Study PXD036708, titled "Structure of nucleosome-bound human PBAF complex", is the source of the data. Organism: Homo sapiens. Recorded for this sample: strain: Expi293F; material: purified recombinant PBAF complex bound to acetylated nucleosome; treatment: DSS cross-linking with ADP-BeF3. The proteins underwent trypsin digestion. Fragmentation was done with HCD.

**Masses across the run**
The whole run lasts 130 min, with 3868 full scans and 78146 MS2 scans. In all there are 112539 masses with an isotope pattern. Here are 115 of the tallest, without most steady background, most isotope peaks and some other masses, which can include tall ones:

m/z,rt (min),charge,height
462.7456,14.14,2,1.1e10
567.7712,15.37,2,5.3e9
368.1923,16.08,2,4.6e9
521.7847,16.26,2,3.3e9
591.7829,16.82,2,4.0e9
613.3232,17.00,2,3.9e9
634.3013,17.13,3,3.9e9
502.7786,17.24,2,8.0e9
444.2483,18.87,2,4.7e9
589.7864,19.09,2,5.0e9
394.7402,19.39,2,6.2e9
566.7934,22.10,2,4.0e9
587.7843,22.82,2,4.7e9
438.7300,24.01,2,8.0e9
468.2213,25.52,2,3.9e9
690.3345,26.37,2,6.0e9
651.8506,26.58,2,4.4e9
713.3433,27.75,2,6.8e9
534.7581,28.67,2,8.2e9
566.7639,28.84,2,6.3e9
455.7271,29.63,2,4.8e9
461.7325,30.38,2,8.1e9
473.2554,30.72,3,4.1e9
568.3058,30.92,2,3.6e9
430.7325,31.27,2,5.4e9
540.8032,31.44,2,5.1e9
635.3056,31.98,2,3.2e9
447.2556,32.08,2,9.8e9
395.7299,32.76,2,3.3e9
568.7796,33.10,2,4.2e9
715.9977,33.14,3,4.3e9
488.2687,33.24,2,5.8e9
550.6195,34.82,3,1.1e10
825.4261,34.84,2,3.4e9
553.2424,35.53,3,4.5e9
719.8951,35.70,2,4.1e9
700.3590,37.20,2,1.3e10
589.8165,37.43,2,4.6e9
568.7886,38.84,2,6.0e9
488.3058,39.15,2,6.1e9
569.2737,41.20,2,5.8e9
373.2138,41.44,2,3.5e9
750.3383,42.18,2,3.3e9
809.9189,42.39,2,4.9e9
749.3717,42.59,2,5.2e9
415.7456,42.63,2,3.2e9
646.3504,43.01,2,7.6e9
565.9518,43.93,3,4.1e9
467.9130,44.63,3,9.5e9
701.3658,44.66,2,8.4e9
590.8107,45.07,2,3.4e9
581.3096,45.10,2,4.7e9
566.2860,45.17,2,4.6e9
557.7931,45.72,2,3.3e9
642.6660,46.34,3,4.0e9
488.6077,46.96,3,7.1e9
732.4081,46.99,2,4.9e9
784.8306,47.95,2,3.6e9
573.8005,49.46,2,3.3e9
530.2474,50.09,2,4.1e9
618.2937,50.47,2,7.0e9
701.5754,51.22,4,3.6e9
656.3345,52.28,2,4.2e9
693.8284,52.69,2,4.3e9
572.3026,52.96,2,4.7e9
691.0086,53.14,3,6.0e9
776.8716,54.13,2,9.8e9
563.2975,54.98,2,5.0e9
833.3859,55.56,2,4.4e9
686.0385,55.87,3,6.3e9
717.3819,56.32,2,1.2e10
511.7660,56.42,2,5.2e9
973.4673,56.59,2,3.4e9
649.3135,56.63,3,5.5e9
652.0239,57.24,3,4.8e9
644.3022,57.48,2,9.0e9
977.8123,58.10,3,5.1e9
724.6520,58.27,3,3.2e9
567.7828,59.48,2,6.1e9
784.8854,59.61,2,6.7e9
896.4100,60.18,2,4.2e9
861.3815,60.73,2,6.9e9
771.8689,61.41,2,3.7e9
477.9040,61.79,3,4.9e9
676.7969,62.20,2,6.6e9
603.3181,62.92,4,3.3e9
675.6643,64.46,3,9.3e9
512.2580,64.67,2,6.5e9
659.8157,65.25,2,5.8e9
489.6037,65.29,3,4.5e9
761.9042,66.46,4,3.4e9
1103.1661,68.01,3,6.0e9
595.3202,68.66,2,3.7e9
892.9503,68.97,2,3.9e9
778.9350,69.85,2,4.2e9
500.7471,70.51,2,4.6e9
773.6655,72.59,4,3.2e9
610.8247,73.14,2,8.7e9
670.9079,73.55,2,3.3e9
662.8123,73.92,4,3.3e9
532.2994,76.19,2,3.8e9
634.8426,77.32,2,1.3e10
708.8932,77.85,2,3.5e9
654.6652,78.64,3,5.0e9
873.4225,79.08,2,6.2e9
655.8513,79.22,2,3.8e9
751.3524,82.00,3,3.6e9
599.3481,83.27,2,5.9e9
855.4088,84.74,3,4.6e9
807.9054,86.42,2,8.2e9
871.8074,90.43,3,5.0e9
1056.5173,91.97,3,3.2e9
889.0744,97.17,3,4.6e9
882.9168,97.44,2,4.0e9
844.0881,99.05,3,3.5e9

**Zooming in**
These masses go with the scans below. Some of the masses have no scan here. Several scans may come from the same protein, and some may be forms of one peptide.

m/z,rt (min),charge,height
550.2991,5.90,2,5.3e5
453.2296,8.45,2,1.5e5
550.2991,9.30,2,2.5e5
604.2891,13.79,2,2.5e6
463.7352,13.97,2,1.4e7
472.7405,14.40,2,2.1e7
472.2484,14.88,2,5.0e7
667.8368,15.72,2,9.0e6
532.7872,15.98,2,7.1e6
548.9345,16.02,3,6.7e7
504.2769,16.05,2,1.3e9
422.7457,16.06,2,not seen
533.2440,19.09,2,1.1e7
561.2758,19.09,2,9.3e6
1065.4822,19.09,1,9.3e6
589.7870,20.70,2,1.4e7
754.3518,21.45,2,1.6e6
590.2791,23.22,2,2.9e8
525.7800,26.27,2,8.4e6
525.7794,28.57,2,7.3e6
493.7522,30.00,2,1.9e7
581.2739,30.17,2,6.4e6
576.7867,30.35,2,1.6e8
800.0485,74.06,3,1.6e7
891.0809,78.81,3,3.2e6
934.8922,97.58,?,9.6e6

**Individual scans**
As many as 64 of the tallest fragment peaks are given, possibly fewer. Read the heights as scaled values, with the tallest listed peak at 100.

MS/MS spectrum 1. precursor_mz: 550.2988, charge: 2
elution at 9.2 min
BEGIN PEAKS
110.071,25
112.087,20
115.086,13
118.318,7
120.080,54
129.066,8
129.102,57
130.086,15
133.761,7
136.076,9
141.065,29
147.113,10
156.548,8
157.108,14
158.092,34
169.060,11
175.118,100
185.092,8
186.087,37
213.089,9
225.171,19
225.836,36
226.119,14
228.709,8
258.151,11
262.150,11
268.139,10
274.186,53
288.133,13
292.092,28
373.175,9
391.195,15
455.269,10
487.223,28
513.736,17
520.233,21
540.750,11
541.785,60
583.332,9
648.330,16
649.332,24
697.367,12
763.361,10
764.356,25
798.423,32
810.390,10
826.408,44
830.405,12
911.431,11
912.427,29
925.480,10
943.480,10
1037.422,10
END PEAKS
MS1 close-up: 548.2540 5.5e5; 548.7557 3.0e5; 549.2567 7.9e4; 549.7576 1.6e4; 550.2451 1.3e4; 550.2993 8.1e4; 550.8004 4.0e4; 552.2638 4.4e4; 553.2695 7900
Leading candidate: RIGQQNEVR, secure, 99%
From: SWI/SNF-related matrix-associated actin-dependent regulator of chromatin subfamily A member 4 (SMARCA4, P51532) (or a close relative)
Peak assignments:
112.087 imm(R-NH3)
157.108 y_1-H2O
158.092 y_1-NH3
175.118 y_1
274.186 y_2
455.269 b_4
541.785 prec-NH3²⁺
583.332 b_5
697.367 b_6
826.408 b_7
830.405 y_7
925.480 b_8
943.480 y_8

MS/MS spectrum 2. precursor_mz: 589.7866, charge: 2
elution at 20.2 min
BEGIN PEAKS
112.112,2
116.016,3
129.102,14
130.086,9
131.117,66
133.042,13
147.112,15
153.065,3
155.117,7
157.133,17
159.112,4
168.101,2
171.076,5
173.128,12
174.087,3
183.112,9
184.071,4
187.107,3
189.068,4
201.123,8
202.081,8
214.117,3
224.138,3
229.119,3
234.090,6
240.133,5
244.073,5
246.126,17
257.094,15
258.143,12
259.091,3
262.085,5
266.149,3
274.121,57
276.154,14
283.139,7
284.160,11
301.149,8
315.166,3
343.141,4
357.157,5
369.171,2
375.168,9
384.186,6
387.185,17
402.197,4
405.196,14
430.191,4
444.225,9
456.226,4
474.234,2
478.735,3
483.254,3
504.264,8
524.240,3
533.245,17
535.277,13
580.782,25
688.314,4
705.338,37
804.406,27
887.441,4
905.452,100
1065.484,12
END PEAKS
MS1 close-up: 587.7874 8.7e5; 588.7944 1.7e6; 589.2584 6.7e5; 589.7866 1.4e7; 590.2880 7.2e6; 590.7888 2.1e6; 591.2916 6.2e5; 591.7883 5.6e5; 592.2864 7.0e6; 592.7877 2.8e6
Leading candidate: LC(cam)TVNSVEEK, secure, 99%
From: SWI/SNF-related matrix-associated actin-dependent regulator of chromatin subfamily A member 4 (SMARCA4, P51532) (or a close relative)
Peak assignments:
129.102 y_1-H2O
130.086 y_1-NH3
133.042 imm(C(cam))
147.112 y_1
159.112 internal SV-CO
173.128 internal TV-CO
174.087 internal NS-CO
183.112 internal TV-H2O
184.071 internal NS-H2O
187.107 internal SV
201.123 internal TV
202.081 internal NS
214.117 internal VN
229.119 internal VE
234.090 internal C(cam)T-CO
244.073 internal C(cam)T-H2O
246.126 a_2
258.143 y_2-H2O
259.091 internal EE
262.085 internal C(cam)T
274.121 b_2
276.154 y_2
283.139 internal VNS-H2O
301.149 internal VNS
315.166 internal TVN
357.157 b_3-H2O
375.168 b_3
387.185 y_3-H2O
402.197 internal TVNS
405.196 y_3
430.191 internal NSVE
444.225 y_8-H2O²⁺
456.226 b_4-H2O
474.234 b_4
504.264 y_4
524.240 y_9-H2O²⁺
533.245 y_9²⁺
580.782 prec-H2O²⁺
688.314 y_6-NH3
705.338 y_6
804.406 y_7
887.441 y_8-H2O
905.452 y_8
1065.484 y_9

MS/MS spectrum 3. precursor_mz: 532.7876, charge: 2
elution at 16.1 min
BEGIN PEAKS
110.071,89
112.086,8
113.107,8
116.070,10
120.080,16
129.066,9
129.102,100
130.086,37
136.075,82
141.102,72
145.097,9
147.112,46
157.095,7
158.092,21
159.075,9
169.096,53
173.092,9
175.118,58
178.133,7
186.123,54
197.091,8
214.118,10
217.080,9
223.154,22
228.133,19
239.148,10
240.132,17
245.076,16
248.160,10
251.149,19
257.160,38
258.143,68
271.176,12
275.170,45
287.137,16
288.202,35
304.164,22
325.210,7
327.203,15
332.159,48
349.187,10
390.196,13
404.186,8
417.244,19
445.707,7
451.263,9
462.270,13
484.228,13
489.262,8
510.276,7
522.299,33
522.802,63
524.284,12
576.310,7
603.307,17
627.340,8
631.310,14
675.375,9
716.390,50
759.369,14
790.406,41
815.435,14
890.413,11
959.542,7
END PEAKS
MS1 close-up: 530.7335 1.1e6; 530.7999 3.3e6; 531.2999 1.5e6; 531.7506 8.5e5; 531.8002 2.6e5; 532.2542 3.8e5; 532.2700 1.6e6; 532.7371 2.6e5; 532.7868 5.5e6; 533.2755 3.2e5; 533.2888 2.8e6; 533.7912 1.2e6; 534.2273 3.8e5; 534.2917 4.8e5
Leading candidate: (cam)-YKLNVDQK, uncertain, 45%; YK(cam)LNVDQK, uncertain, 45%
From: SWI/SNF-related matrix-associated actin-dependent regulator of chromatin subfamily A member 4 (SMARCA4, P51532) (or a close relative)
Peak assignments (best match):
129.102 y_1-H2O
130.086 y_1-NH3
136.075 imm(Y)
147.112 y_1
257.160 y_2-H2O
258.143 y_2-NH3
275.170 y_2
327.203 internal LNV
332.159 b_2-NH3
349.187 b_2
390.196 y_3
462.270 b_3
489.262 y_4
576.310 b_4
603.307 y_5
675.375 b_5
716.390 y_6
790.406 b_6

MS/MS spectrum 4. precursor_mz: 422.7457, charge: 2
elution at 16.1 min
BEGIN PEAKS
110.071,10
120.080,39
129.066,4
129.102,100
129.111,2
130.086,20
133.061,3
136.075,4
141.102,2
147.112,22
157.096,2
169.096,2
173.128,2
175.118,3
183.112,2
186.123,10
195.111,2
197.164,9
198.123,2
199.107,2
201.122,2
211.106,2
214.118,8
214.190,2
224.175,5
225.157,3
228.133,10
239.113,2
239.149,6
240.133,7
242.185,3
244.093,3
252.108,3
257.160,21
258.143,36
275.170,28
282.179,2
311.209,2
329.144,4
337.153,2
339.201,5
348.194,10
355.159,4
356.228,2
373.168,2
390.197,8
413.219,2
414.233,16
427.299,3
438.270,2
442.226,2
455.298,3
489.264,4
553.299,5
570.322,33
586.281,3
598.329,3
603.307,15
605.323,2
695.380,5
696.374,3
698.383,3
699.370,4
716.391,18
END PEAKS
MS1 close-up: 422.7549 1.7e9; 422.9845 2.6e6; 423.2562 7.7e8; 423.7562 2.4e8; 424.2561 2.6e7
Leading candidate: KLNVDQK, secure, 99%
From: SWI/SNF-related matrix-associated actin-dependent regulator of chromatin subfamily A member 4 (SMARCA4, P51532) (or a close relative)
Peak assignments:
129.102 y_1-H2O
130.086 y_1-NH3
147.112 y_1
186.123 internal NV-CO
214.118 internal NV
214.190 a_2
224.175 b_2-H2O
225.157 b_2-NH3
228.133 internal LN
242.185 b_2
244.093 internal DQ
257.160 y_2-H2O
258.143 y_2-NH3
275.170 y_2
329.144 internal NVD
339.201 b_3-NH3
356.228 b_3
373.168 y_3-NH3
390.197 y_3
414.233 prec-NH3²⁺
427.299 a_4
438.270 b_4-NH3
442.226 internal LNVD
455.298 b_4
489.264 y_4
553.299 b_5-NH3
570.322 b_5
586.281 y_5-NH3
603.307 y_5
698.383 b_6
699.370 y_6-NH3
716.391 y_6

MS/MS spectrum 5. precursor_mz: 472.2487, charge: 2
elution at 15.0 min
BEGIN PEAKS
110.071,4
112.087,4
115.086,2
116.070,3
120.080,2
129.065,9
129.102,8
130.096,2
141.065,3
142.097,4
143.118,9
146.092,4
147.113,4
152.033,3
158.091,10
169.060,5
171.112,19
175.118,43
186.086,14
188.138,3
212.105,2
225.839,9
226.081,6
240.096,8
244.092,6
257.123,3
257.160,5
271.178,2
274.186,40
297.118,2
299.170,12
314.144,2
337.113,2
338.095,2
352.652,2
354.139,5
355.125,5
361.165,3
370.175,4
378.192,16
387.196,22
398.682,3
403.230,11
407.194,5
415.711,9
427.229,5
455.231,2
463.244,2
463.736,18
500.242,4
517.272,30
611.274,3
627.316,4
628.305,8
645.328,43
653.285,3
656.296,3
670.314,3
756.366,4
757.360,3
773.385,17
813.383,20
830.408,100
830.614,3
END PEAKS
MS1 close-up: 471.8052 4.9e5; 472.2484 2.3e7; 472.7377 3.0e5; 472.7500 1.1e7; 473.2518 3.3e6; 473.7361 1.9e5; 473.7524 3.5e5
Relative to scan 1, the neutral mass is about 156.10 Da lighter. The peaks in common include scan 1's y_1, y_2 and y_7. Shifted by that mass: scan 1's b_4 to 299.170 (b_3 here), b_5 to 427.229 (b_4 here), b_7 to 670.314 (b_6 here).
Leading candidate: IGQQNEVR, secure, 99%
From: SWI/SNF-related matrix-associated actin-dependent regulator of chromatin subfamily A member 4 (SMARCA4, P51532) (or a close relative)
Peak assignments:
112.087 imm(R-NH3)
143.118 a_2
158.091 y_1-NH3
171.112 b_2
175.118 y_1
186.086 internal GQ
226.081 internal NE-H2O
244.092 internal NE
257.123 internal QQ
257.160 y_2-NH3
271.178 a_3
274.186 y_2
299.170 b_3
314.144 internal GQQ
378.192 y_6-H2O²⁺
387.196 y_6²⁺
403.230 y_3
407.194 y_7-NH3²⁺
415.711 y_7²⁺
427.229 b_4
463.244 prec-H2O²⁺
463.736 prec-NH3²⁺
500.242 y_4-NH3
517.272 y_4
627.316 y_5-H2O
628.305 y_5-NH3
645.328 y_5
653.285 b_6-NH3
670.314 b_6
756.366 y_6-NH3
773.385 y_6
813.383 y_7-NH3
830.408 y_7

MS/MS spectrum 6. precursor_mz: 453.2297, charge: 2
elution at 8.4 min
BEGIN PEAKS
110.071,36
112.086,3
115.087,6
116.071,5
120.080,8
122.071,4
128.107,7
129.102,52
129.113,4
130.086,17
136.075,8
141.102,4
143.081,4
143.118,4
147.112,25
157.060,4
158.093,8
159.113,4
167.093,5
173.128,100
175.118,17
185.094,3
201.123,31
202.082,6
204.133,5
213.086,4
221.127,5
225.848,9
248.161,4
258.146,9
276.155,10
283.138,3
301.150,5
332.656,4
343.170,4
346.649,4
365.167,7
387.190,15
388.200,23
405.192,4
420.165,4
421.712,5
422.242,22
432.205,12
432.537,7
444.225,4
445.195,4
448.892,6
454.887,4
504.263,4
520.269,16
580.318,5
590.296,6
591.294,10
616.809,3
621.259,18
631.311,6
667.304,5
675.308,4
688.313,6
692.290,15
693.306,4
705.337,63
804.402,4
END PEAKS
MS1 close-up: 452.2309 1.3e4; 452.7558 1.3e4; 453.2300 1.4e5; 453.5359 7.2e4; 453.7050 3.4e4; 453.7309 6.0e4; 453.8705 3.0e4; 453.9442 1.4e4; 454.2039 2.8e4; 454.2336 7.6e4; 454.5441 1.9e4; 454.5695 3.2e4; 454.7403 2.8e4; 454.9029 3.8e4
Against scan 2, the neutral mass is about 273.11 Da lighter. Shared peaks include scan 2's y_1, y_2, y_3, y_4, y_6 and y_7. Shifted by that mass: scan 2's b_4 to 201.123 (b_2 here).
Leading candidate: TVNSVEEK, secure, 99%
From: SWI/SNF-related matrix-associated actin-dependent regulator of chromatin subfamily A member 4 (SMARCA4, P51532) (or a close relative)
Peak assignments:
129.102 y_1-H2O
130.086 y_1-NH3
147.112 y_1
173.128 a_2
201.123 b_2
202.082 internal NS
258.146 y_2-H2O
276.155 y_2
283.138 internal VNS-H2O
301.150 internal VNS
387.190 y_3-H2O
405.192 y_3
444.225 prec-H2O²⁺
504.263 y_4
591.294 y_5
688.313 y_6-NH3
705.337 y_6
804.402 y_7

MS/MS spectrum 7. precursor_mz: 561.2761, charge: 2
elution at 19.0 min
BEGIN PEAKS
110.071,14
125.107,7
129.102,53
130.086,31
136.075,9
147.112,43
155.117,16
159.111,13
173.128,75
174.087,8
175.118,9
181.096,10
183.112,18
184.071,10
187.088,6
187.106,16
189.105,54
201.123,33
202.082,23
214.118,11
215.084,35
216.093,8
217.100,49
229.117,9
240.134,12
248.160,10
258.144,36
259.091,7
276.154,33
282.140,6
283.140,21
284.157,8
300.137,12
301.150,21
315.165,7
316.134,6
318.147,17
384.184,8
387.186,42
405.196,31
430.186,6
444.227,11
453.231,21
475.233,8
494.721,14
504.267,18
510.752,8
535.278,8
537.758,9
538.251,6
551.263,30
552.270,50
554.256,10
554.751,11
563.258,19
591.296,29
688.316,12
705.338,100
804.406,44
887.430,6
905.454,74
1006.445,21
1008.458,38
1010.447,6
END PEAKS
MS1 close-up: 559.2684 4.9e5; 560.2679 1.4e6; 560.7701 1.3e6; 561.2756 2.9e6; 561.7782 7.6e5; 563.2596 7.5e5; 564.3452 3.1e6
Compared with scan 2, the neutral mass is about 57.02 Da lighter. The peaks in common include scan 2's y_1, y_2, y_3, y_4, y_6, y_7 and y_8. Shifted by that mass: scan 2's b_2 to 217.100, b_3 to 318.147, y_9 to 1008.458.
Leading candidate: LCTVNSVEEK, secure, 99%
From: SWI/SNF-related matrix-associated actin-dependent regulator of chromatin subfamily A member 4 (SMARCA4, P51532) (or a close relative)
Peak assignments:
129.102 y_1-H2O
130.086 y_1-NH3
147.112 y_1
159.111 internal SV-CO
173.128 internal TV-CO
174.087 internal NS-CO
183.112 internal TV-H2O
184.071 internal NS-H2O
187.106 internal SV
189.105 a_2
201.123 internal TV
202.082 internal NS
214.118 internal VN
217.100 b_2
229.117 internal VE
258.144 y_2-H2O
259.091 internal EE
276.154 y_2
283.140 internal VNS-H2O
300.137 b_3-H2O
301.150 internal VNS
315.165 internal TVN
318.147 b_3
387.186 y_3-H2O
405.196 y_3
444.227 y_8-H2O²⁺
453.231 y_8²⁺
504.267 y_4
552.270 prec-H2O²⁺
591.296 y_5
688.316 y_6-NH3
705.338 y_6
804.406 y_7
905.454 y_8
1008.458 y_9

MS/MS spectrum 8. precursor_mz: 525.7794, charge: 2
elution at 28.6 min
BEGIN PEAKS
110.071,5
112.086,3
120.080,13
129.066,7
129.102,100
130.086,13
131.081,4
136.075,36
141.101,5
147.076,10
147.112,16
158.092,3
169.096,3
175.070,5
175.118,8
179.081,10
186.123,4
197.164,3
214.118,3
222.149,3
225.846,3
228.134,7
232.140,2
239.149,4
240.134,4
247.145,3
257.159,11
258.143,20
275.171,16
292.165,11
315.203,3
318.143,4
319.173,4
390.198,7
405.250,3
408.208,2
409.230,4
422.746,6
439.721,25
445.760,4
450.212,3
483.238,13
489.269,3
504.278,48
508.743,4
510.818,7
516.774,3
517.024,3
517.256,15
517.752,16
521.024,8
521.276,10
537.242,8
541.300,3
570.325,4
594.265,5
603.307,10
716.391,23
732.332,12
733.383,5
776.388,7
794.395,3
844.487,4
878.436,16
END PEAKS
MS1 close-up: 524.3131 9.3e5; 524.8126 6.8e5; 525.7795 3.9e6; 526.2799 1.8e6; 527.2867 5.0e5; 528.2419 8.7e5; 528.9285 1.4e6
Compared with scan 4, this peptide measures about 206.07 Da heavier. The peaks in common include that scan's y_1, y_2, y_3, y_4, y_5 and y_6. Moved by the same mass: that scan's b_5 to 776.388 (b_6 here).
Leading candidate: (carb)-YKLNVDQK, probable, 90%
From: SWI/SNF-related matrix-associated actin-dependent regulator of chromatin subfamily A member 4 (SMARCA4, P51532) (or a close relative)
Peak assignments:
129.102 y_1-H2O
130.086 y_1-NH3
136.075 imm(Y)
147.112 y_1
179.081 a_1
257.159 y_2-H2O
258.143 y_2-NH3
275.171 y_2
318.143 b_2-NH3
390.198 y_3
422.746 y_7²⁺
489.269 y_4
516.774 prec-H2O²⁺
603.307 y_5
716.391 y_6
776.388 b_6
844.487 y_7

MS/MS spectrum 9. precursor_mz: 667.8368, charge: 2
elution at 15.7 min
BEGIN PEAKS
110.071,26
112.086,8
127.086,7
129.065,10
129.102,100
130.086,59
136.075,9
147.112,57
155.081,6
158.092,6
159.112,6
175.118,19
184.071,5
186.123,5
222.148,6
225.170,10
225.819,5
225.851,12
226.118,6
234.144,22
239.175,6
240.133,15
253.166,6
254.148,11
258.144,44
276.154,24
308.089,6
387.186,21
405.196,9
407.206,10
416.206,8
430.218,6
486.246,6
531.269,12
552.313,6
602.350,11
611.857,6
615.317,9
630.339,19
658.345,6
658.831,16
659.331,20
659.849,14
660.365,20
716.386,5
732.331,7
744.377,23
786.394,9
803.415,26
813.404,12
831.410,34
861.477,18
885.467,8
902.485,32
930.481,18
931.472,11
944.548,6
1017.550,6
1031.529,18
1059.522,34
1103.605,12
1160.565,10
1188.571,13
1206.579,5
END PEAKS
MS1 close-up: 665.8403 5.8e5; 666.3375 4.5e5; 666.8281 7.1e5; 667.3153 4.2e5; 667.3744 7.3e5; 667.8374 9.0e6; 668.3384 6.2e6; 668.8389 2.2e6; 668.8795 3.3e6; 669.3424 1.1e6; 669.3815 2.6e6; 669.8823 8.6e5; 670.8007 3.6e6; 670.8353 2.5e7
Relative to scan 2, this peptide measures about 156.10 Da heavier. The peaks in common include scan 2's y_1, y_2 and y_3. Shifted by that mass: scan 2's b_2 to 430.218 (b_3 here), b_3 to 531.269 (b_4 here), b_4 to 630.339 (b_5 here).
Leading candidate: RLC(cam)TVNSVEEK, secure, 99%
From: SWI/SNF-related matrix-associated actin-dependent regulator of chromatin subfamily A member 4 (SMARCA4, P51532) (or a close relative)
Peak assignments:
112.086 imm(R-NH3)
129.102 y_1-H2O
130.086 y_1-NH3
147.112 y_1
253.166 b_2-NH3
258.144 y_2-H2O
276.154 y_2
387.186 y_3-H2O
405.196 y_3
407.206 b_7-H2O²⁺
416.206 b_7²⁺
430.218 b_3
531.269 b_4
630.339 b_5
658.831 prec-H2O²⁺
659.331 prec-NH3²⁺
716.386 a_6
744.377 b_6
786.394 y_7-H2O
803.415 a_7
813.404 b_7-H2O
831.410 b_7
902.485 a_8
930.481 b_8
1031.529 a_9
1059.522 b_9
1160.565 y_10-H2O
1188.571 b_10

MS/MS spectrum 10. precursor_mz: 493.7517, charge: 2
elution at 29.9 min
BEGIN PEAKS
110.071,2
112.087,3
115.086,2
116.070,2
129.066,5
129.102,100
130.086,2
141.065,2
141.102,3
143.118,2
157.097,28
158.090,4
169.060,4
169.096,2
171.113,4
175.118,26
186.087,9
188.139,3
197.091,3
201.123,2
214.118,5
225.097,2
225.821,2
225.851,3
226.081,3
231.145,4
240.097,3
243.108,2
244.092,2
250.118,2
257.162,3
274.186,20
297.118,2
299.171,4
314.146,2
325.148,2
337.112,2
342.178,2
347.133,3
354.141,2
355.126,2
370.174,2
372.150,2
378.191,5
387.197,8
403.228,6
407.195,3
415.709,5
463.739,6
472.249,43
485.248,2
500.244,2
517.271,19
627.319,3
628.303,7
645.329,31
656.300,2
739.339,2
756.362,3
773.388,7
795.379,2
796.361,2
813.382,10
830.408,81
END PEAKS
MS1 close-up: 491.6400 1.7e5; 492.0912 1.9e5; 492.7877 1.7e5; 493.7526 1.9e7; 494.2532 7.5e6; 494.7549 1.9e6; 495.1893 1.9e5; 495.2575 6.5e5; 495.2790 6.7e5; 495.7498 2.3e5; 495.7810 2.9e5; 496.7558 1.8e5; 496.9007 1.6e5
Relative to scan 5, this peptide measures about 43.01 Da heavier. The peaks in common include scan 5's y_2, y_3, y_4, y_5, y_6, y_6²⁺, y_7 and y_7²⁺. Shifted by that mass: scan 5's b_2 to 214.118, b_3 to 342.178.
Leading candidate: (carb)-IGQQNEVR, probable, 85%; another sequence or form, outside chance, 15%
From: SWI/SNF-related matrix-associated actin-dependent regulator of chromatin subfamily A member 4 (SMARCA4, P51532) (or a close relative)
Peak assignments:
112.087 imm(R-NH3)
129.102 a_1
157.097 b_1
158.090 y_1-NH3
175.118 y_1
186.087 internal GQ
214.118 b_2
226.081 internal NE-H2O
243.108 internal QN
244.092 internal NE
257.162 y_2-NH3
274.186 y_2
314.146 internal GQQ
325.148 b_3-NH3
342.178 b_3
354.141 internal QNE-H2O
372.150 internal QNE
378.191 y_6-H2O²⁺
387.197 y_6²⁺
403.228 y_3
407.195 y_7-NH3²⁺
415.709 y_7²⁺
500.244 y_4-NH3
517.271 y_4
627.319 y_5-H2O
628.303 y_5-NH3
645.329 y_5
756.362 y_6-NH3
773.388 y_6
813.382 y_7-NH3
830.408 y_7

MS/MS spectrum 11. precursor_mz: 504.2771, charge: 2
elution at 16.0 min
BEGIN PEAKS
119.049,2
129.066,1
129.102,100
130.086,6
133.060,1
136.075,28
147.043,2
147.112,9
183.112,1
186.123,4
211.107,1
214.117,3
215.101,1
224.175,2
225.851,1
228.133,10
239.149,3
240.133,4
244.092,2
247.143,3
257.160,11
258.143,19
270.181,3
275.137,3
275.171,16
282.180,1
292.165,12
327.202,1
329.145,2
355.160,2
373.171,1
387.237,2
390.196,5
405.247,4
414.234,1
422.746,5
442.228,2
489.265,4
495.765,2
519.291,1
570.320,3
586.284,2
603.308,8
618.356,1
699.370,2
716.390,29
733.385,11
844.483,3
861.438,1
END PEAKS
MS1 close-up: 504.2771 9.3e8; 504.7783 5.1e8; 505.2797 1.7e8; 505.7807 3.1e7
Relative to scan 8, this peptide measures about 43.00 Da lighter. Recurring here: scan 8's y_1, y_2, y_3, y_4, y_5, y_6, y_7 and y_7²⁺. Moved by the same mass: scan 8's b_6 to 733.385.
Leading candidate: YKLNVDQK, secure, 99%
From: SWI/SNF-related matrix-associated actin-dependent regulator of chromatin subfamily A member 4 (SMARCA4, P51532) (or a close relative)
Peak assignments:
129.102 y_1-H2O
130.086 y_1-NH3
136.075 imm(Y)
147.112 y_1
186.123 internal NV-CO
214.117 internal NV
215.101 internal VD
228.133 internal LN
244.092 internal DQ
257.160 y_2-H2O
258.143 y_2-NH3
275.137 b_2-NH3
275.171 y_2
292.165 b_2
327.202 internal LNV
329.145 internal NVD
373.171 y_3-NH3
387.237 b_3-H2O
390.196 y_3
405.247 b_3
414.234 y_7-NH3²⁺
422.746 y_7²⁺
442.228 internal LNVD
489.265 y_4
495.765 prec-NH3²⁺
519.291 b_4
586.284 y_5-NH3
603.308 y_5
618.356 b_5
699.370 y_6-NH3
716.390 y_6
733.385 b_6
844.483 y_7
861.438 b_7

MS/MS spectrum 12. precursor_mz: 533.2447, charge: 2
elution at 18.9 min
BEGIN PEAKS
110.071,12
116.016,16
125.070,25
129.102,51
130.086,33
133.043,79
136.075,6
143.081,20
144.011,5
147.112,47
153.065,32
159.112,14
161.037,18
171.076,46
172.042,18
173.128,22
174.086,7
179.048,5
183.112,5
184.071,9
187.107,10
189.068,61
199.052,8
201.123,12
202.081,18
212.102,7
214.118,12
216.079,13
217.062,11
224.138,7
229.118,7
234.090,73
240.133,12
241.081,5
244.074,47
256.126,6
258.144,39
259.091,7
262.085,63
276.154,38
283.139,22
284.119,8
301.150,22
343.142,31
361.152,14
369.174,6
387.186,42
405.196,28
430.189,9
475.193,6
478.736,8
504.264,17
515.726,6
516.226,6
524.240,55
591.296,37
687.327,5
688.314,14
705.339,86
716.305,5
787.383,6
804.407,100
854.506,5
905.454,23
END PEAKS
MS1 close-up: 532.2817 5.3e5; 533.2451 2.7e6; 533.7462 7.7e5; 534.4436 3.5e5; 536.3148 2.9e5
Relative to scan 7, the neutral mass is about 56.06 Da lighter. The two peak together, so the shorter may have broken off the longer in the ion source. The peaks in common include scan 7's y_1, y_2, y_3, y_4, y_5, y_6, y_7 and y_8. Moved by the same mass: scan 7's b_3 to 262.085 (b_2 here).
Leading candidate: C(cam)TVNSVEEK, secure, 99%
From: SWI/SNF-related matrix-associated actin-dependent regulator of chromatin subfamily A member 4 (SMARCA4, P51532) (or a close relative)
Peak assignments:
129.102 y_1-H2O
130.086 y_1-NH3
133.043 a_1
147.112 y_1
159.112 internal SV-CO
173.128 internal TV-CO
174.086 internal NS-CO
183.112 internal TV-H2O
184.071 internal NS-H2O
187.107 internal SV
201.123 internal TV
202.081 internal NS
214.118 internal VN
229.118 internal VE
234.090 a_2
241.081 internal EE-H2O
244.074 b_2-H2O
258.144 y_2-H2O
259.091 internal EE
262.085 b_2
276.154 y_2
283.139 internal VNS-H2O
301.150 internal VNS
343.142 b_3-H2O
361.152 b_3
387.186 y_3-H2O
405.196 y_3
430.189 internal NSVE
475.193 b_4
504.264 y_4
524.240 prec-H2O²⁺
591.296 y_5
687.327 y_6-H2O
688.314 y_6-NH3
705.339 y_6
787.383 y_7-NH3
804.407 y_7
905.454 y_8

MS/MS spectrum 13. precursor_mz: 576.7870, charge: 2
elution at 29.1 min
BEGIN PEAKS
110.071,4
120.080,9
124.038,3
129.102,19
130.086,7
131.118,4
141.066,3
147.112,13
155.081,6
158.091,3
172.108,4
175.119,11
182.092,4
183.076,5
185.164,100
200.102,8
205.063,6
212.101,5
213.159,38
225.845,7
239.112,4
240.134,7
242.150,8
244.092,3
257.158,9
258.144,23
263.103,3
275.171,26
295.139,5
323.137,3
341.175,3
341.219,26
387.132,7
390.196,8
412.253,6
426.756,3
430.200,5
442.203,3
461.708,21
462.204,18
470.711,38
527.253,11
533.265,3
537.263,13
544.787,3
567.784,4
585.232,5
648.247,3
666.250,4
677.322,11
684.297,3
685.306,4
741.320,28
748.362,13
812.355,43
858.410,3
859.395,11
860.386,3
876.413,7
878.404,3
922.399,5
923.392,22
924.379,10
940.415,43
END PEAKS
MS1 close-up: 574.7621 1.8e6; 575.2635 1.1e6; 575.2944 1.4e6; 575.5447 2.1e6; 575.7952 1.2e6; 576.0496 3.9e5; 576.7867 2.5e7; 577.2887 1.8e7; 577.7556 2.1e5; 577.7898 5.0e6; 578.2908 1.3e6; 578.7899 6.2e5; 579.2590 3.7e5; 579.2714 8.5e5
Leading candidate: VIQAGM(ox)FDQK, secure, 99%
From: SWI/SNF-related matrix-associated actin-dependent regulator of chromatin subfamily A member 4 (SMARCA4, P51532) (or a close relative)
Peak assignments:
120.080 imm(F)
129.102 y_1-H2O
130.086 y_1-NH3
147.112 y_1
172.108 internal QA-CO
185.164 a_2
200.102 internal QA
205.063 internal GM(ox)
213.159 b_2
242.150 internal IQ
244.092 internal DQ
257.158 y_2-H2O
258.144 y_2-NH3
263.103 internal FD
275.171 y_2
341.219 b_3
390.196 y_3
412.253 b_4
461.708 y_8-H2O²⁺
462.204 y_8-NH3²⁺
470.711 y_8²⁺
527.253 y_9²⁺
537.263 y_4
544.787 prec-CH4SO²⁺
567.784 prec-H2O²⁺
677.322 y_6-CH4SO
684.297 y_5
741.320 y_6
748.362 y_7-CH4SO
812.355 y_7
860.386 b_8-H2O
876.413 y_8-CH4SO
878.404 b_8
922.399 y_8-H2O
923.392 y_8-NH3
940.415 y_8

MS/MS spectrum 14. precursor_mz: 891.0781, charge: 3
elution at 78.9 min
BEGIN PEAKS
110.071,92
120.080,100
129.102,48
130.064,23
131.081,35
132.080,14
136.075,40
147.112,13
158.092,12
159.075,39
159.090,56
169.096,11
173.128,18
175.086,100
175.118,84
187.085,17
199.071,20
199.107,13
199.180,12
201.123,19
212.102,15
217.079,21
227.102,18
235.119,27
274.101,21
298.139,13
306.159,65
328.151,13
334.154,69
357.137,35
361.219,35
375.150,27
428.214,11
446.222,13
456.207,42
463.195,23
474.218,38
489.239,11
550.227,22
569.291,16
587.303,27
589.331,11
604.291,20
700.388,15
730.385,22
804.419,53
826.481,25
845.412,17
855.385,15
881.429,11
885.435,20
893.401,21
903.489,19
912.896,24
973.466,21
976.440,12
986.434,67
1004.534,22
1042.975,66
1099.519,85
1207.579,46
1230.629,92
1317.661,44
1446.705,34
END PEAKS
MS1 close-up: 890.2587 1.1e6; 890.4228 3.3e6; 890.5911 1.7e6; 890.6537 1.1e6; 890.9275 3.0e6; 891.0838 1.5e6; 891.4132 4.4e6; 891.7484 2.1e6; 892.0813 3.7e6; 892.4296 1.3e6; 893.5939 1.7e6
Leading candidate: SADTVIIFDSDWNPHQDLQAQDR, secure, 99%
From: SWI/SNF-related matrix-associated actin-dependent regulator of chromatin subfamily A member 4 (SMARCA4, P51532)
Peak assignments:
110.071 imm(H)
120.080 imm(F)
131.081 a_2
158.092 y_1-NH3
159.075 b_2
159.090 imm(W)
173.128 internal TV-CO
175.118 y_1
201.123 internal TV
212.102 internal NP
235.119 internal PH
274.101 b_3
357.137 b_4-H2O
375.150 b_4
428.214 internal DLQA
446.222 a_5
456.207 b_5-H2O
474.218 b_5
489.239 y_4
569.291 b_6-H2O
587.303 b_6
604.291 y_10²⁺
700.388 b_7
730.385 y_6
845.412 y_7
855.385 y_14²⁺
912.896 y_15²⁺
973.466 y_8
986.434 y_16²⁺
1042.975 y_17²⁺
1099.519 y_18²⁺
1207.579 y_10

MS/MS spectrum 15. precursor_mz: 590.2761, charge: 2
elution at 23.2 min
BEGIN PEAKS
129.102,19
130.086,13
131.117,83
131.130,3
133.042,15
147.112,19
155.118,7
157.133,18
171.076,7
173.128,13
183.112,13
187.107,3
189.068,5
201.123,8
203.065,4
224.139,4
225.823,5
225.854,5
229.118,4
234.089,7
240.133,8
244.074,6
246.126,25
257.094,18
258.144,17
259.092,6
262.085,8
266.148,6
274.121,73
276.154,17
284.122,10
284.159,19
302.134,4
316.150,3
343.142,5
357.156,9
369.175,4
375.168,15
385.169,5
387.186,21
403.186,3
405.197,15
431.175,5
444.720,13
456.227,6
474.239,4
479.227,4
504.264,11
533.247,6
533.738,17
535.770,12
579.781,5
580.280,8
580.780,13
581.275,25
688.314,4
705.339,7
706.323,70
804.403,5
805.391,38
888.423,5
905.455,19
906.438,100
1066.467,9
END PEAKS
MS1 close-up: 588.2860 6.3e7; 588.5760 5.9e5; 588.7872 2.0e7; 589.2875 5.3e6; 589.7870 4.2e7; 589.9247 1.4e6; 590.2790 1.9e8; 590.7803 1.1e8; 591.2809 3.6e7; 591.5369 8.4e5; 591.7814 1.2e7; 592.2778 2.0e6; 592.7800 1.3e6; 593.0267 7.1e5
Against scan 2, this peptide measures about 0.98 Da heavier. Recurring here: that scan's b_2, b_3, b_4, y_1, y_2, y_3 and y_4. Moved by the same mass, divided by the ion's charge: that scan's y_6 to 706.323, y_7 to 805.391, y_8 to 906.438, y_9 to 1066.467, y_9²⁺ to 533.738.
Leading candidate: LC(cam)TVN(deam)SVEEK, probable, 95%
From: SWI/SNF-related matrix-associated actin-dependent regulator of chromatin subfamily A member 4 (SMARCA4, P51532) (or a close relative)
Peak assignments:
129.102 y_1-H2O
130.086 y_1-NH3
133.042 imm(C(cam))
147.112 y_1
173.128 internal TV-CO
183.112 internal TV-H2O
187.107 internal SV
201.123 internal TV
203.065 internal N(deam)S
229.118 internal VE
234.089 internal C(cam)T-CO
244.074 internal C(cam)T-H2O
246.126 a_2
258.144 y_2-H2O
259.092 internal EE
262.085 internal C(cam)T
274.121 b_2
276.154 y_2
284.122 internal VN(deam)S-H2O
302.134 internal VN(deam)S
316.150 internal TVN(deam)
357.156 b_3-H2O
375.168 b_3
387.186 y_3-H2O
405.197 y_3
431.175 internal N(deam)SVE
444.720 y_8-H2O²⁺
456.227 b_4-H2O
474.239 b_4
504.264 y_4
533.738 y_9²⁺
581.275 prec-H2O²⁺
688.314 y_6-H2O
706.323 y_6
805.391 y_7
888.423 y_8-H2O
906.438 y_8
1066.467 y_9

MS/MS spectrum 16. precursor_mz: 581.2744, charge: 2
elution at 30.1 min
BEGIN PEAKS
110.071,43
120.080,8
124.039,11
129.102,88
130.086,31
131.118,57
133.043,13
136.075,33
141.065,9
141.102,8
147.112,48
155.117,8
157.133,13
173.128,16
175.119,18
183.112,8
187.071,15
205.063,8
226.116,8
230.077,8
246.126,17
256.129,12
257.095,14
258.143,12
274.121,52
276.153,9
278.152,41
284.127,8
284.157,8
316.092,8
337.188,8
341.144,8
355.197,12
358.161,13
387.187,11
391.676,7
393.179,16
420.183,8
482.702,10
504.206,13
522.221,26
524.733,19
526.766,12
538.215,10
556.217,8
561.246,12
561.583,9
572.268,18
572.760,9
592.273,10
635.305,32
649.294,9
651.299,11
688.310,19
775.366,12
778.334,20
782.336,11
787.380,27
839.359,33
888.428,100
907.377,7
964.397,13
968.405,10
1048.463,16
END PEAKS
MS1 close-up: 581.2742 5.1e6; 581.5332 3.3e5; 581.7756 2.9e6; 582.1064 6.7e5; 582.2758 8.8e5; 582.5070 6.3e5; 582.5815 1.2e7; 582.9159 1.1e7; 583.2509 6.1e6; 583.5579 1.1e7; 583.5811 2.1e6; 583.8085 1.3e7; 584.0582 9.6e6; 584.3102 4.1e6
Relative to scan 2, this peptide measures about 17.02 Da lighter. Recurring here: that scan's b_2, y_1 and y_2. Moved by the same mass, divided by the ion's charge: scan 2's y_6 to 688.310, y_7 to 787.380, y_8 to 888.428, y_9 to 1048.463, y_9²⁺ to 524.733.
Leading candidate: LC(cam)TVN(-nh3)SVEEK, favoured, 70%; another sequence or form, outside chance, 30%
From: SWI/SNF-related matrix-associated actin-dependent regulator of chromatin subfamily A member 4 (SMARCA4, P51532) (or a close relative), if the peptide is right
Peak assignments:
129.102 y_1-H2O
130.086 y_1-NH3
133.043 imm(C(cam))
147.112 y_1
246.126 a_2
258.143 y_2-H2O
274.121 b_2
276.153 y_2
358.161 internal VEE
387.187 y_3-H2O
524.733 y_9²⁺
572.268 prec-H2O²⁺
572.760 prec-NH3²⁺
688.310 y_6
787.380 y_7
888.428 y_8
1048.463 y_9

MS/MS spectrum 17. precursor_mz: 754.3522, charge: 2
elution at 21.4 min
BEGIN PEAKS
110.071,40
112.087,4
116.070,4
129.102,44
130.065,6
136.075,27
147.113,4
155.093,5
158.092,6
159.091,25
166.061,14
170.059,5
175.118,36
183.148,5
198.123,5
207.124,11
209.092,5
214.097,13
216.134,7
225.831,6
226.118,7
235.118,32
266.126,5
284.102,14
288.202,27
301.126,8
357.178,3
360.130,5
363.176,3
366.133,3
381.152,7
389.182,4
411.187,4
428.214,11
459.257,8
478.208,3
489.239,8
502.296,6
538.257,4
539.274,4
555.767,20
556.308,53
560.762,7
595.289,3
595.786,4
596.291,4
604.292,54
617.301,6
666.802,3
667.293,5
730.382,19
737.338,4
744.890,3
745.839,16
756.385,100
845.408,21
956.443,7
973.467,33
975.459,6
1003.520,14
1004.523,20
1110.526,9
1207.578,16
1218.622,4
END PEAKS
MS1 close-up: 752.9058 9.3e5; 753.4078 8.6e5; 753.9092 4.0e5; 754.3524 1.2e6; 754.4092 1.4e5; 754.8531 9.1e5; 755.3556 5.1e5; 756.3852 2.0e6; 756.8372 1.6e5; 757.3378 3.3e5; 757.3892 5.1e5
Against scan 14, this peptide measures about 1163.52 Da lighter. Recurring here: scan 14's y_1, y_4, y_6, y_7, y_8, y_10 and y_10²⁺.
Leading candidate: WNPHQDLQAQDR, secure, 99%
From: SWI/SNF-related matrix-associated actin-dependent regulator of chromatin subfamily A member 4 (SMARCA4, P51532) (or a close relative)
Peak assignments:
110.071 imm(H)
112.087 imm(R-NH3)
158.092 y_1-NH3
159.091 imm(W)
175.118 y_1
207.124 internal PH-CO
235.118 internal PH
266.126 internal HQ
284.102 b_2-NH3
301.126 b_2
357.178 y_6-NH3²⁺
363.176 internal PHQ
381.152 b_3-NH3
428.214 internal DLQA
489.239 y_4
555.767 y_9²⁺
595.289 y_10-H2O²⁺
595.786 y_10-H2O²⁺ isotope
596.291 y_10-H2O²⁺ 2nd isotope
604.292 y_10²⁺
617.301 y_5
667.293 b_11²⁺
730.382 y_6
745.839 prec-NH3²⁺
845.408 y_7
956.443 y_8-NH3
973.467 y_8
1110.526 y_9
1207.578 y_10

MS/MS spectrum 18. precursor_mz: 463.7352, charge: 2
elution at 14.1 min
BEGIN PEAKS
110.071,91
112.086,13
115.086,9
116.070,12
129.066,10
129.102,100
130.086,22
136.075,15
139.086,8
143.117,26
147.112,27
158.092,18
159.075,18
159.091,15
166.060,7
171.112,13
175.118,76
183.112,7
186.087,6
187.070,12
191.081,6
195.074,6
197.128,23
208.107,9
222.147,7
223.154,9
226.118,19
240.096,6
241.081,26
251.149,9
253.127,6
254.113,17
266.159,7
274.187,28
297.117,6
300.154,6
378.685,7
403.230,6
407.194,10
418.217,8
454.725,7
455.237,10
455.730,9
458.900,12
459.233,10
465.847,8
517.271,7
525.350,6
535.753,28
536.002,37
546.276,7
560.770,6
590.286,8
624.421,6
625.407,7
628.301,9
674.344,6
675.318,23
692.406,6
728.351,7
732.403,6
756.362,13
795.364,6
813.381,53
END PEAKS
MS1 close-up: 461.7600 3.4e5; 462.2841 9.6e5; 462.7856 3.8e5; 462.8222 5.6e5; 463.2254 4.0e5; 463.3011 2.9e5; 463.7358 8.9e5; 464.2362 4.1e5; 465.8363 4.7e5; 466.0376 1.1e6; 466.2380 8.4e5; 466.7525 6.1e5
Leading candidate: IGQQ(-nh3)NEVR, uncertain, 40%; IGQ(-nh3)QNEVR, outside chance, 30%; another sequence or form, outside chance, 30%
From: SWI/SNF-related matrix-associated actin-dependent regulator of chromatin subfamily A member 4 (SMARCA4, P51532) (or a close relative), if the peptide is right
Peak assignments (best match):
112.086 imm(R-NH3)
143.117 a_2
158.092 y_1-NH3
171.112 b_2
175.118 y_1
274.187 y_2
297.117 internal GQQ(-nh3)
378.685 y_6²⁺
403.230 y_3
407.194 y_7²⁺
517.271 y_4
628.301 y_5
756.362 y_6
795.364 y_7-H2O
813.381 y_7

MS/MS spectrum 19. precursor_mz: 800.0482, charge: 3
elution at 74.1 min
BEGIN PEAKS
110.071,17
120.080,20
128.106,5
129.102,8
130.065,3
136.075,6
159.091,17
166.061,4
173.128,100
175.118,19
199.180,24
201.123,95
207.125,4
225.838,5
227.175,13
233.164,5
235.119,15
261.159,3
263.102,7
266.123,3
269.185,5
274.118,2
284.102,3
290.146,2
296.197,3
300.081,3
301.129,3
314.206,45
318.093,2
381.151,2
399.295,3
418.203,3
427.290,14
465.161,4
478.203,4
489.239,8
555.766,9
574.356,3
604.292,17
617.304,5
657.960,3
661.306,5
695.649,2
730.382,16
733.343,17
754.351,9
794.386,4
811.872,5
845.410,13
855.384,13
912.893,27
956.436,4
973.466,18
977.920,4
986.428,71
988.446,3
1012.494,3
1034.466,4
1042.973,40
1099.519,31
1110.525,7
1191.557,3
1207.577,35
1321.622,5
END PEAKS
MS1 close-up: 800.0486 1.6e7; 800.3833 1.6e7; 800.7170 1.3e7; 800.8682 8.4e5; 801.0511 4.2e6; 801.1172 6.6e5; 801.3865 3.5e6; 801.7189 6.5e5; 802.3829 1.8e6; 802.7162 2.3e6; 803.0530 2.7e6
Against scan 14, this peptide measures about 273.09 Da lighter. The peaks in common include that scan's y_8, y_10, y_10²⁺, y_14²⁺, y_15²⁺, y_16²⁺, y_17²⁺ and y_18²⁺. Shifted by that mass: scan 14's b_5 to 201.123 (b_2 here), b_6 to 314.206 (b_3 here), b_7 to 427.290 (b_4 here).
Leading candidate: TVIIFDSDWNPHQDLQAQDR, secure, 99%
From: SWI/SNF-related matrix-associated actin-dependent regulator of chromatin subfamily A member 4 (SMARCA4, P51532)
Peak assignments:
110.071 imm(H)
120.080 imm(F)
159.091 imm(W)
173.128 a_2
175.118 y_1
199.180 internal II-CO
201.123 b_2
207.125 internal PH-CO
227.175 internal II
233.164 internal IF-CO
235.119 internal PH
261.159 internal IF
263.102 internal FD
266.123 internal HQ
290.146 y_2
296.197 b_3-H2O
300.081 internal DSD-H2O
301.129 internal WN
314.206 b_3
318.093 internal DSD
381.151 internal HQD
399.295 a_4
418.203 y_3
427.290 b_4
465.161 internal FDSD
478.203 internal PHQD
489.239 y_4
555.766 y_9²⁺
574.356 b_5
604.292 y_10²⁺
617.304 y_5
695.649 y_17³⁺
730.382 y_6
733.343 y_18³⁺
754.351 y_12²⁺
811.872 y_13²⁺
845.410 y_7
855.384 y_14²⁺
912.893 y_15²⁺
956.436 y_8-NH3
973.466 y_8
977.920 y_16-NH3²⁺
986.428 y_16²⁺
1034.466 y_17-NH3²⁺
1042.973 y_17²⁺
1099.519 y_18²⁺
1110.525 y_9
1191.557 b_10
1207.577 y_10
1321.622 y_11

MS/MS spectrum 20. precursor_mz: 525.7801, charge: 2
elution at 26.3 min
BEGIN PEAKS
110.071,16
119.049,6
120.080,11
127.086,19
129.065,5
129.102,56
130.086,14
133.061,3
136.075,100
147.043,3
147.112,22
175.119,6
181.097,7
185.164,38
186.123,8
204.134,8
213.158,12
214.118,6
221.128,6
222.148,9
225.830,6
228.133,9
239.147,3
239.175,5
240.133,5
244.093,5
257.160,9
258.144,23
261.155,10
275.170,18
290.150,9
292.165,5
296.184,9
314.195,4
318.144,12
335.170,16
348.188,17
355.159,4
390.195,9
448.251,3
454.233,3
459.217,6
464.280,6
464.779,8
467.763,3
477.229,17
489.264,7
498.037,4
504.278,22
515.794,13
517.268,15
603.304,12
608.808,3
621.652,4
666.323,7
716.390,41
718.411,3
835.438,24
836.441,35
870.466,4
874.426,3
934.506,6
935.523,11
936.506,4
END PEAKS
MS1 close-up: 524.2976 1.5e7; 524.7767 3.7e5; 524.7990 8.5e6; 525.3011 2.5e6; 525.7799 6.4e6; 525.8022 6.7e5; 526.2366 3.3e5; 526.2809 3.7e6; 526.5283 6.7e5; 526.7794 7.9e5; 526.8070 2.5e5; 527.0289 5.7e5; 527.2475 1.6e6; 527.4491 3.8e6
The same precursor as scan 8, but 2 min earlier. A modification may sit on another residue here, which would move the fragments between the two sites. Shared peaks include scan 8's y_1, y_2, y_3, y_4, y_5 and y_6.
Leading candidate: YK(carb)LNVDQK, favoured, 70%; (carb)-YKLNVDQK, outside chance, 20%
From: SWI/SNF-related matrix-associated actin-dependent regulator of chromatin subfamily A member 4 (SMARCA4, P51532) (or a close relative)
Peak assignments (best match):
129.102 y_1-H2O
130.086 y_1-NH3
136.075 imm(Y)
147.112 y_1
257.160 y_2-H2O
258.144 y_2-NH3
275.170 y_2
318.144 b_2-NH3
335.170 b_2
390.195 y_3
448.251 b_3
489.264 y_4
517.268 prec-NH3²⁺
603.304 y_5
716.390 y_6
870.466 y_7-NH3

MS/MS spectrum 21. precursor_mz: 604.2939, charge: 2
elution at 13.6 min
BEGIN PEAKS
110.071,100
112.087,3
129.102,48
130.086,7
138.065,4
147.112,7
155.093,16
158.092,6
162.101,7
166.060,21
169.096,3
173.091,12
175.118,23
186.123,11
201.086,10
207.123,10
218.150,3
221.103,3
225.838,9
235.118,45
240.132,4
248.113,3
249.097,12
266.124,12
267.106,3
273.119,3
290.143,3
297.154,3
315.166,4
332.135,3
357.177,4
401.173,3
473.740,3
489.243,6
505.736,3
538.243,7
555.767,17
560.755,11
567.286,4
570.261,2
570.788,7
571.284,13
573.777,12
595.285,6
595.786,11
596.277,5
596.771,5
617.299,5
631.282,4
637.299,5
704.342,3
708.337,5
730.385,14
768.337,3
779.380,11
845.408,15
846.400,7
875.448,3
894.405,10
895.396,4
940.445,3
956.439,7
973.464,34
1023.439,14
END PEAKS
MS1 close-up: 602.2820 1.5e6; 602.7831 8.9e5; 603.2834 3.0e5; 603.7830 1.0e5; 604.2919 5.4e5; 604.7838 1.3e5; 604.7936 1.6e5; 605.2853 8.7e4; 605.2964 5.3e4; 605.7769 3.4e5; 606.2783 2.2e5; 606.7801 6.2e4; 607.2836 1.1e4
Compared with scan 17, the neutral mass is about 300.12 Da lighter. Recurring here: scan 17's y_1, y_4, y_5, y_6, y_7, y_8 and y_9²⁺.
Leading candidate: PHQDLQAQDR, secure, 99%
From: SWI/SNF-related matrix-associated actin-dependent regulator of chromatin subfamily A member 4 (SMARCA4, P51532) (or a close relative)
Peak assignments:
110.071 imm(H)
112.087 imm(R-NH3)
158.092 y_1-NH3
175.118 y_1
207.123 a_2
235.118 b_2
266.124 internal HQ
273.119 y_2-NH3
290.143 y_2
357.177 y_6-NH3²⁺
401.173 y_3-NH3
489.243 y_4
555.767 y_9²⁺
595.285 prec-H2O²⁺
617.299 y_5
730.385 y_6
845.408 y_7
956.439 y_8-NH3
973.464 y_8

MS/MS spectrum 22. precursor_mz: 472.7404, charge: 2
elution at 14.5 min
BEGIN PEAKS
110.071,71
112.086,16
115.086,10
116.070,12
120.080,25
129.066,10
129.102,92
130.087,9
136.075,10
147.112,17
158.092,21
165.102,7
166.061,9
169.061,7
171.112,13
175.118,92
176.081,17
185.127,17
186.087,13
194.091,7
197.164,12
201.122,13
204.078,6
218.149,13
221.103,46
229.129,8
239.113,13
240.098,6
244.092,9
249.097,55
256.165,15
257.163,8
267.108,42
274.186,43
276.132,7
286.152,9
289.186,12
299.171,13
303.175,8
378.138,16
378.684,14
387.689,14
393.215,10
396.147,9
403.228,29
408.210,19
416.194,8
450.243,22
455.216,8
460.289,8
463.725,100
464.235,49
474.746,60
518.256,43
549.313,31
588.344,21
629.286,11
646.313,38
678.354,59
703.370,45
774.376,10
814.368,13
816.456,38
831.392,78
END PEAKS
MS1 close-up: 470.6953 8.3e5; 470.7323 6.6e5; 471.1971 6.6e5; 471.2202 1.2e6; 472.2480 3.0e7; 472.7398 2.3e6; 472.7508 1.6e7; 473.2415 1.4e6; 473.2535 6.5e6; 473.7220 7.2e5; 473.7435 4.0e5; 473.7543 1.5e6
Against scan 5, the neutral mass is about 0.98 Da heavier. The peaks in common include that scan's b_2, b_3, y_1, y_2 and y_3. Moved by the same mass, divided by the ion's charge: scan 5's y_4 to 518.256, y_5 to 646.313, y_6 to 774.376, y_6²⁺ to 387.689, y_7 to 831.392.
Leading candidate: IGQQN(deam)EVR, secure, 99%
From: SWI/SNF-related matrix-associated actin-dependent regulator of chromatin subfamily A member 4 (SMARCA4, P51532) (or a close relative)
Peak assignments:
112.086 imm(R-NH3)
158.092 y_1-NH3
171.112 b_2
175.118 y_1
257.163 y_2-NH3
274.186 y_2
299.171 b_3
378.684 y_6-H2O²⁺
387.689 y_6²⁺
403.228 y_3
518.256 y_4
629.286 y_5-NH3
646.313 y_5
774.376 y_6
814.368 y_7-NH3
831.392 y_7

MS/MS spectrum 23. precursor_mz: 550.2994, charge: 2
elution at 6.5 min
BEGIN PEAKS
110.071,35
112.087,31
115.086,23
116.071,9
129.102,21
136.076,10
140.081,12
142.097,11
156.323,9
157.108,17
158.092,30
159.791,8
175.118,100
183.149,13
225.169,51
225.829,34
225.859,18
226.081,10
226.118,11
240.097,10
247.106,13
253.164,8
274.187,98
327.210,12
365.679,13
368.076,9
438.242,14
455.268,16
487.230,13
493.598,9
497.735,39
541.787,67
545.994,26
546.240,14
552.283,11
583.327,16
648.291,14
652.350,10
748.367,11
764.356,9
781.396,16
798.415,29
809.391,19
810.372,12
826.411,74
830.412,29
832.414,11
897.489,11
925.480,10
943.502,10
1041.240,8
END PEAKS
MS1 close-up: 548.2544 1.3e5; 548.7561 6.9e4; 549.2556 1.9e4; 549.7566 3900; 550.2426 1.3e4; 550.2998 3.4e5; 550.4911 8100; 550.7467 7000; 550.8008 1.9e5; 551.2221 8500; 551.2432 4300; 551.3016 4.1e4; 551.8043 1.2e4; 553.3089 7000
The same precursor as scan 1, but 3 min earlier. Recurring here: scan 1's b_4, b_5, b_7, b_8, y_1, y_2, y_7 and y_8.
Leading candidate: RIGQQNEVR, secure, 99%
From: SWI/SNF-related matrix-associated actin-dependent regulator of chromatin subfamily A member 4 (SMARCA4, P51532) (or a close relative)
Peak assignments:
112.087 imm(R-NH3)
157.108 y_1-H2O
158.092 y_1-NH3
175.118 y_1
253.164 b_2-NH3
274.187 y_2
327.210 b_3
438.242 b_4-NH3
455.268 b_4
541.787 prec-NH3²⁺
583.327 b_5
798.415 a_7
809.391 b_7-NH3
826.411 b_7
830.412 y_7
897.489 a_8
925.480 b_8
943.502 y_8

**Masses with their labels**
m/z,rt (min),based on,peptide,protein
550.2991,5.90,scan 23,RIGQQNEVR,SMARCA4 (or a close relative)
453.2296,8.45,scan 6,TVNSVEEK,SMARCA4 (or a close relative)
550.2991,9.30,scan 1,RIGQQNEVR,SMARCA4 (or a close relative)
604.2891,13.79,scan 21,PHQDLQAQDR,SMARCA4 (or a close relative)
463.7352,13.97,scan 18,IGQQ(-nh3)NEVR (only a guess),"SMARCA4 (or a close relative), if the peptide is right"
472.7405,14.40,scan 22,IGQQN(deam)EVR,SMARCA4 (or a close relative)
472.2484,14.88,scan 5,IGQQNEVR,SMARCA4 (or a close relative)
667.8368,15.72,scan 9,RLC(cam)TVNSVEEK,SMARCA4 (or a close relative)
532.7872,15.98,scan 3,(cam)-YKLNVDQK (site uncertain),SMARCA4 (or a close relative)
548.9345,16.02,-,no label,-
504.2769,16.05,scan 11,YKLNVDQK,SMARCA4 (or a close relative)
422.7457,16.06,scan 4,KLNVDQK,SMARCA4 (or a close relative)
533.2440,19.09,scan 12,C(cam)TVNSVEEK,SMARCA4 (or a close relative)
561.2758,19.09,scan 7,LCTVNSVEEK,SMARCA4 (or a close relative)
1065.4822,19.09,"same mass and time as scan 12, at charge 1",C(cam)TVNSVEEK,SMARCA4 (or a close relative)
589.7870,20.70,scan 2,LC(cam)TVNSVEEK,SMARCA4 (or a close relative)
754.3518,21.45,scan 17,WNPHQDLQAQDR,SMARCA4 (or a close relative)
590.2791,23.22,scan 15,LC(cam)TVN(deam)SVEEK,SMARCA4 (or a close relative)
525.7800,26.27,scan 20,YK(carb)LNVDQK (site uncertain),SMARCA4 (or a close relative)
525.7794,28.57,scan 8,(carb)-YKLNVDQK,SMARCA4 (or a close relative)
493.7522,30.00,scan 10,(carb)-IGQQNEVR,SMARCA4 (or a close relative)
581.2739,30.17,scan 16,LC(cam)TVN(-nh3)SVEEK (uncertain),"SMARCA4 (or a close relative), if the peptide is right"
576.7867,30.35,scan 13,VIQAGM(ox)FDQK,SMARCA4 (or a close relative)
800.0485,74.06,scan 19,TVIIFDSDWNPHQDLQAQDR,SMARCA4
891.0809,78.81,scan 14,SADTVIIFDSDWNPHQDLQAQDR,SMARCA4
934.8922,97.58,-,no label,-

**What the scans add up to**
- Scans 1, 2, 3, 4, 5, 6, 7, 8, 9, 10, 11, 12, 13, 14, 15, 17, 19, 20, 21, 22 and 23: 13 peptides of SWI/SNF-related matrix-associated actin-dependent regulator of chromatin subfamily A member 4 (SMARCA4, P51532). These scans cover residues 1167-1189, 1192-1200, 1203-1213 and 1220-1237 of its 1647 residues. 11 of the peptides could also come from a close relative. Scans 16 and 18 may belong here too.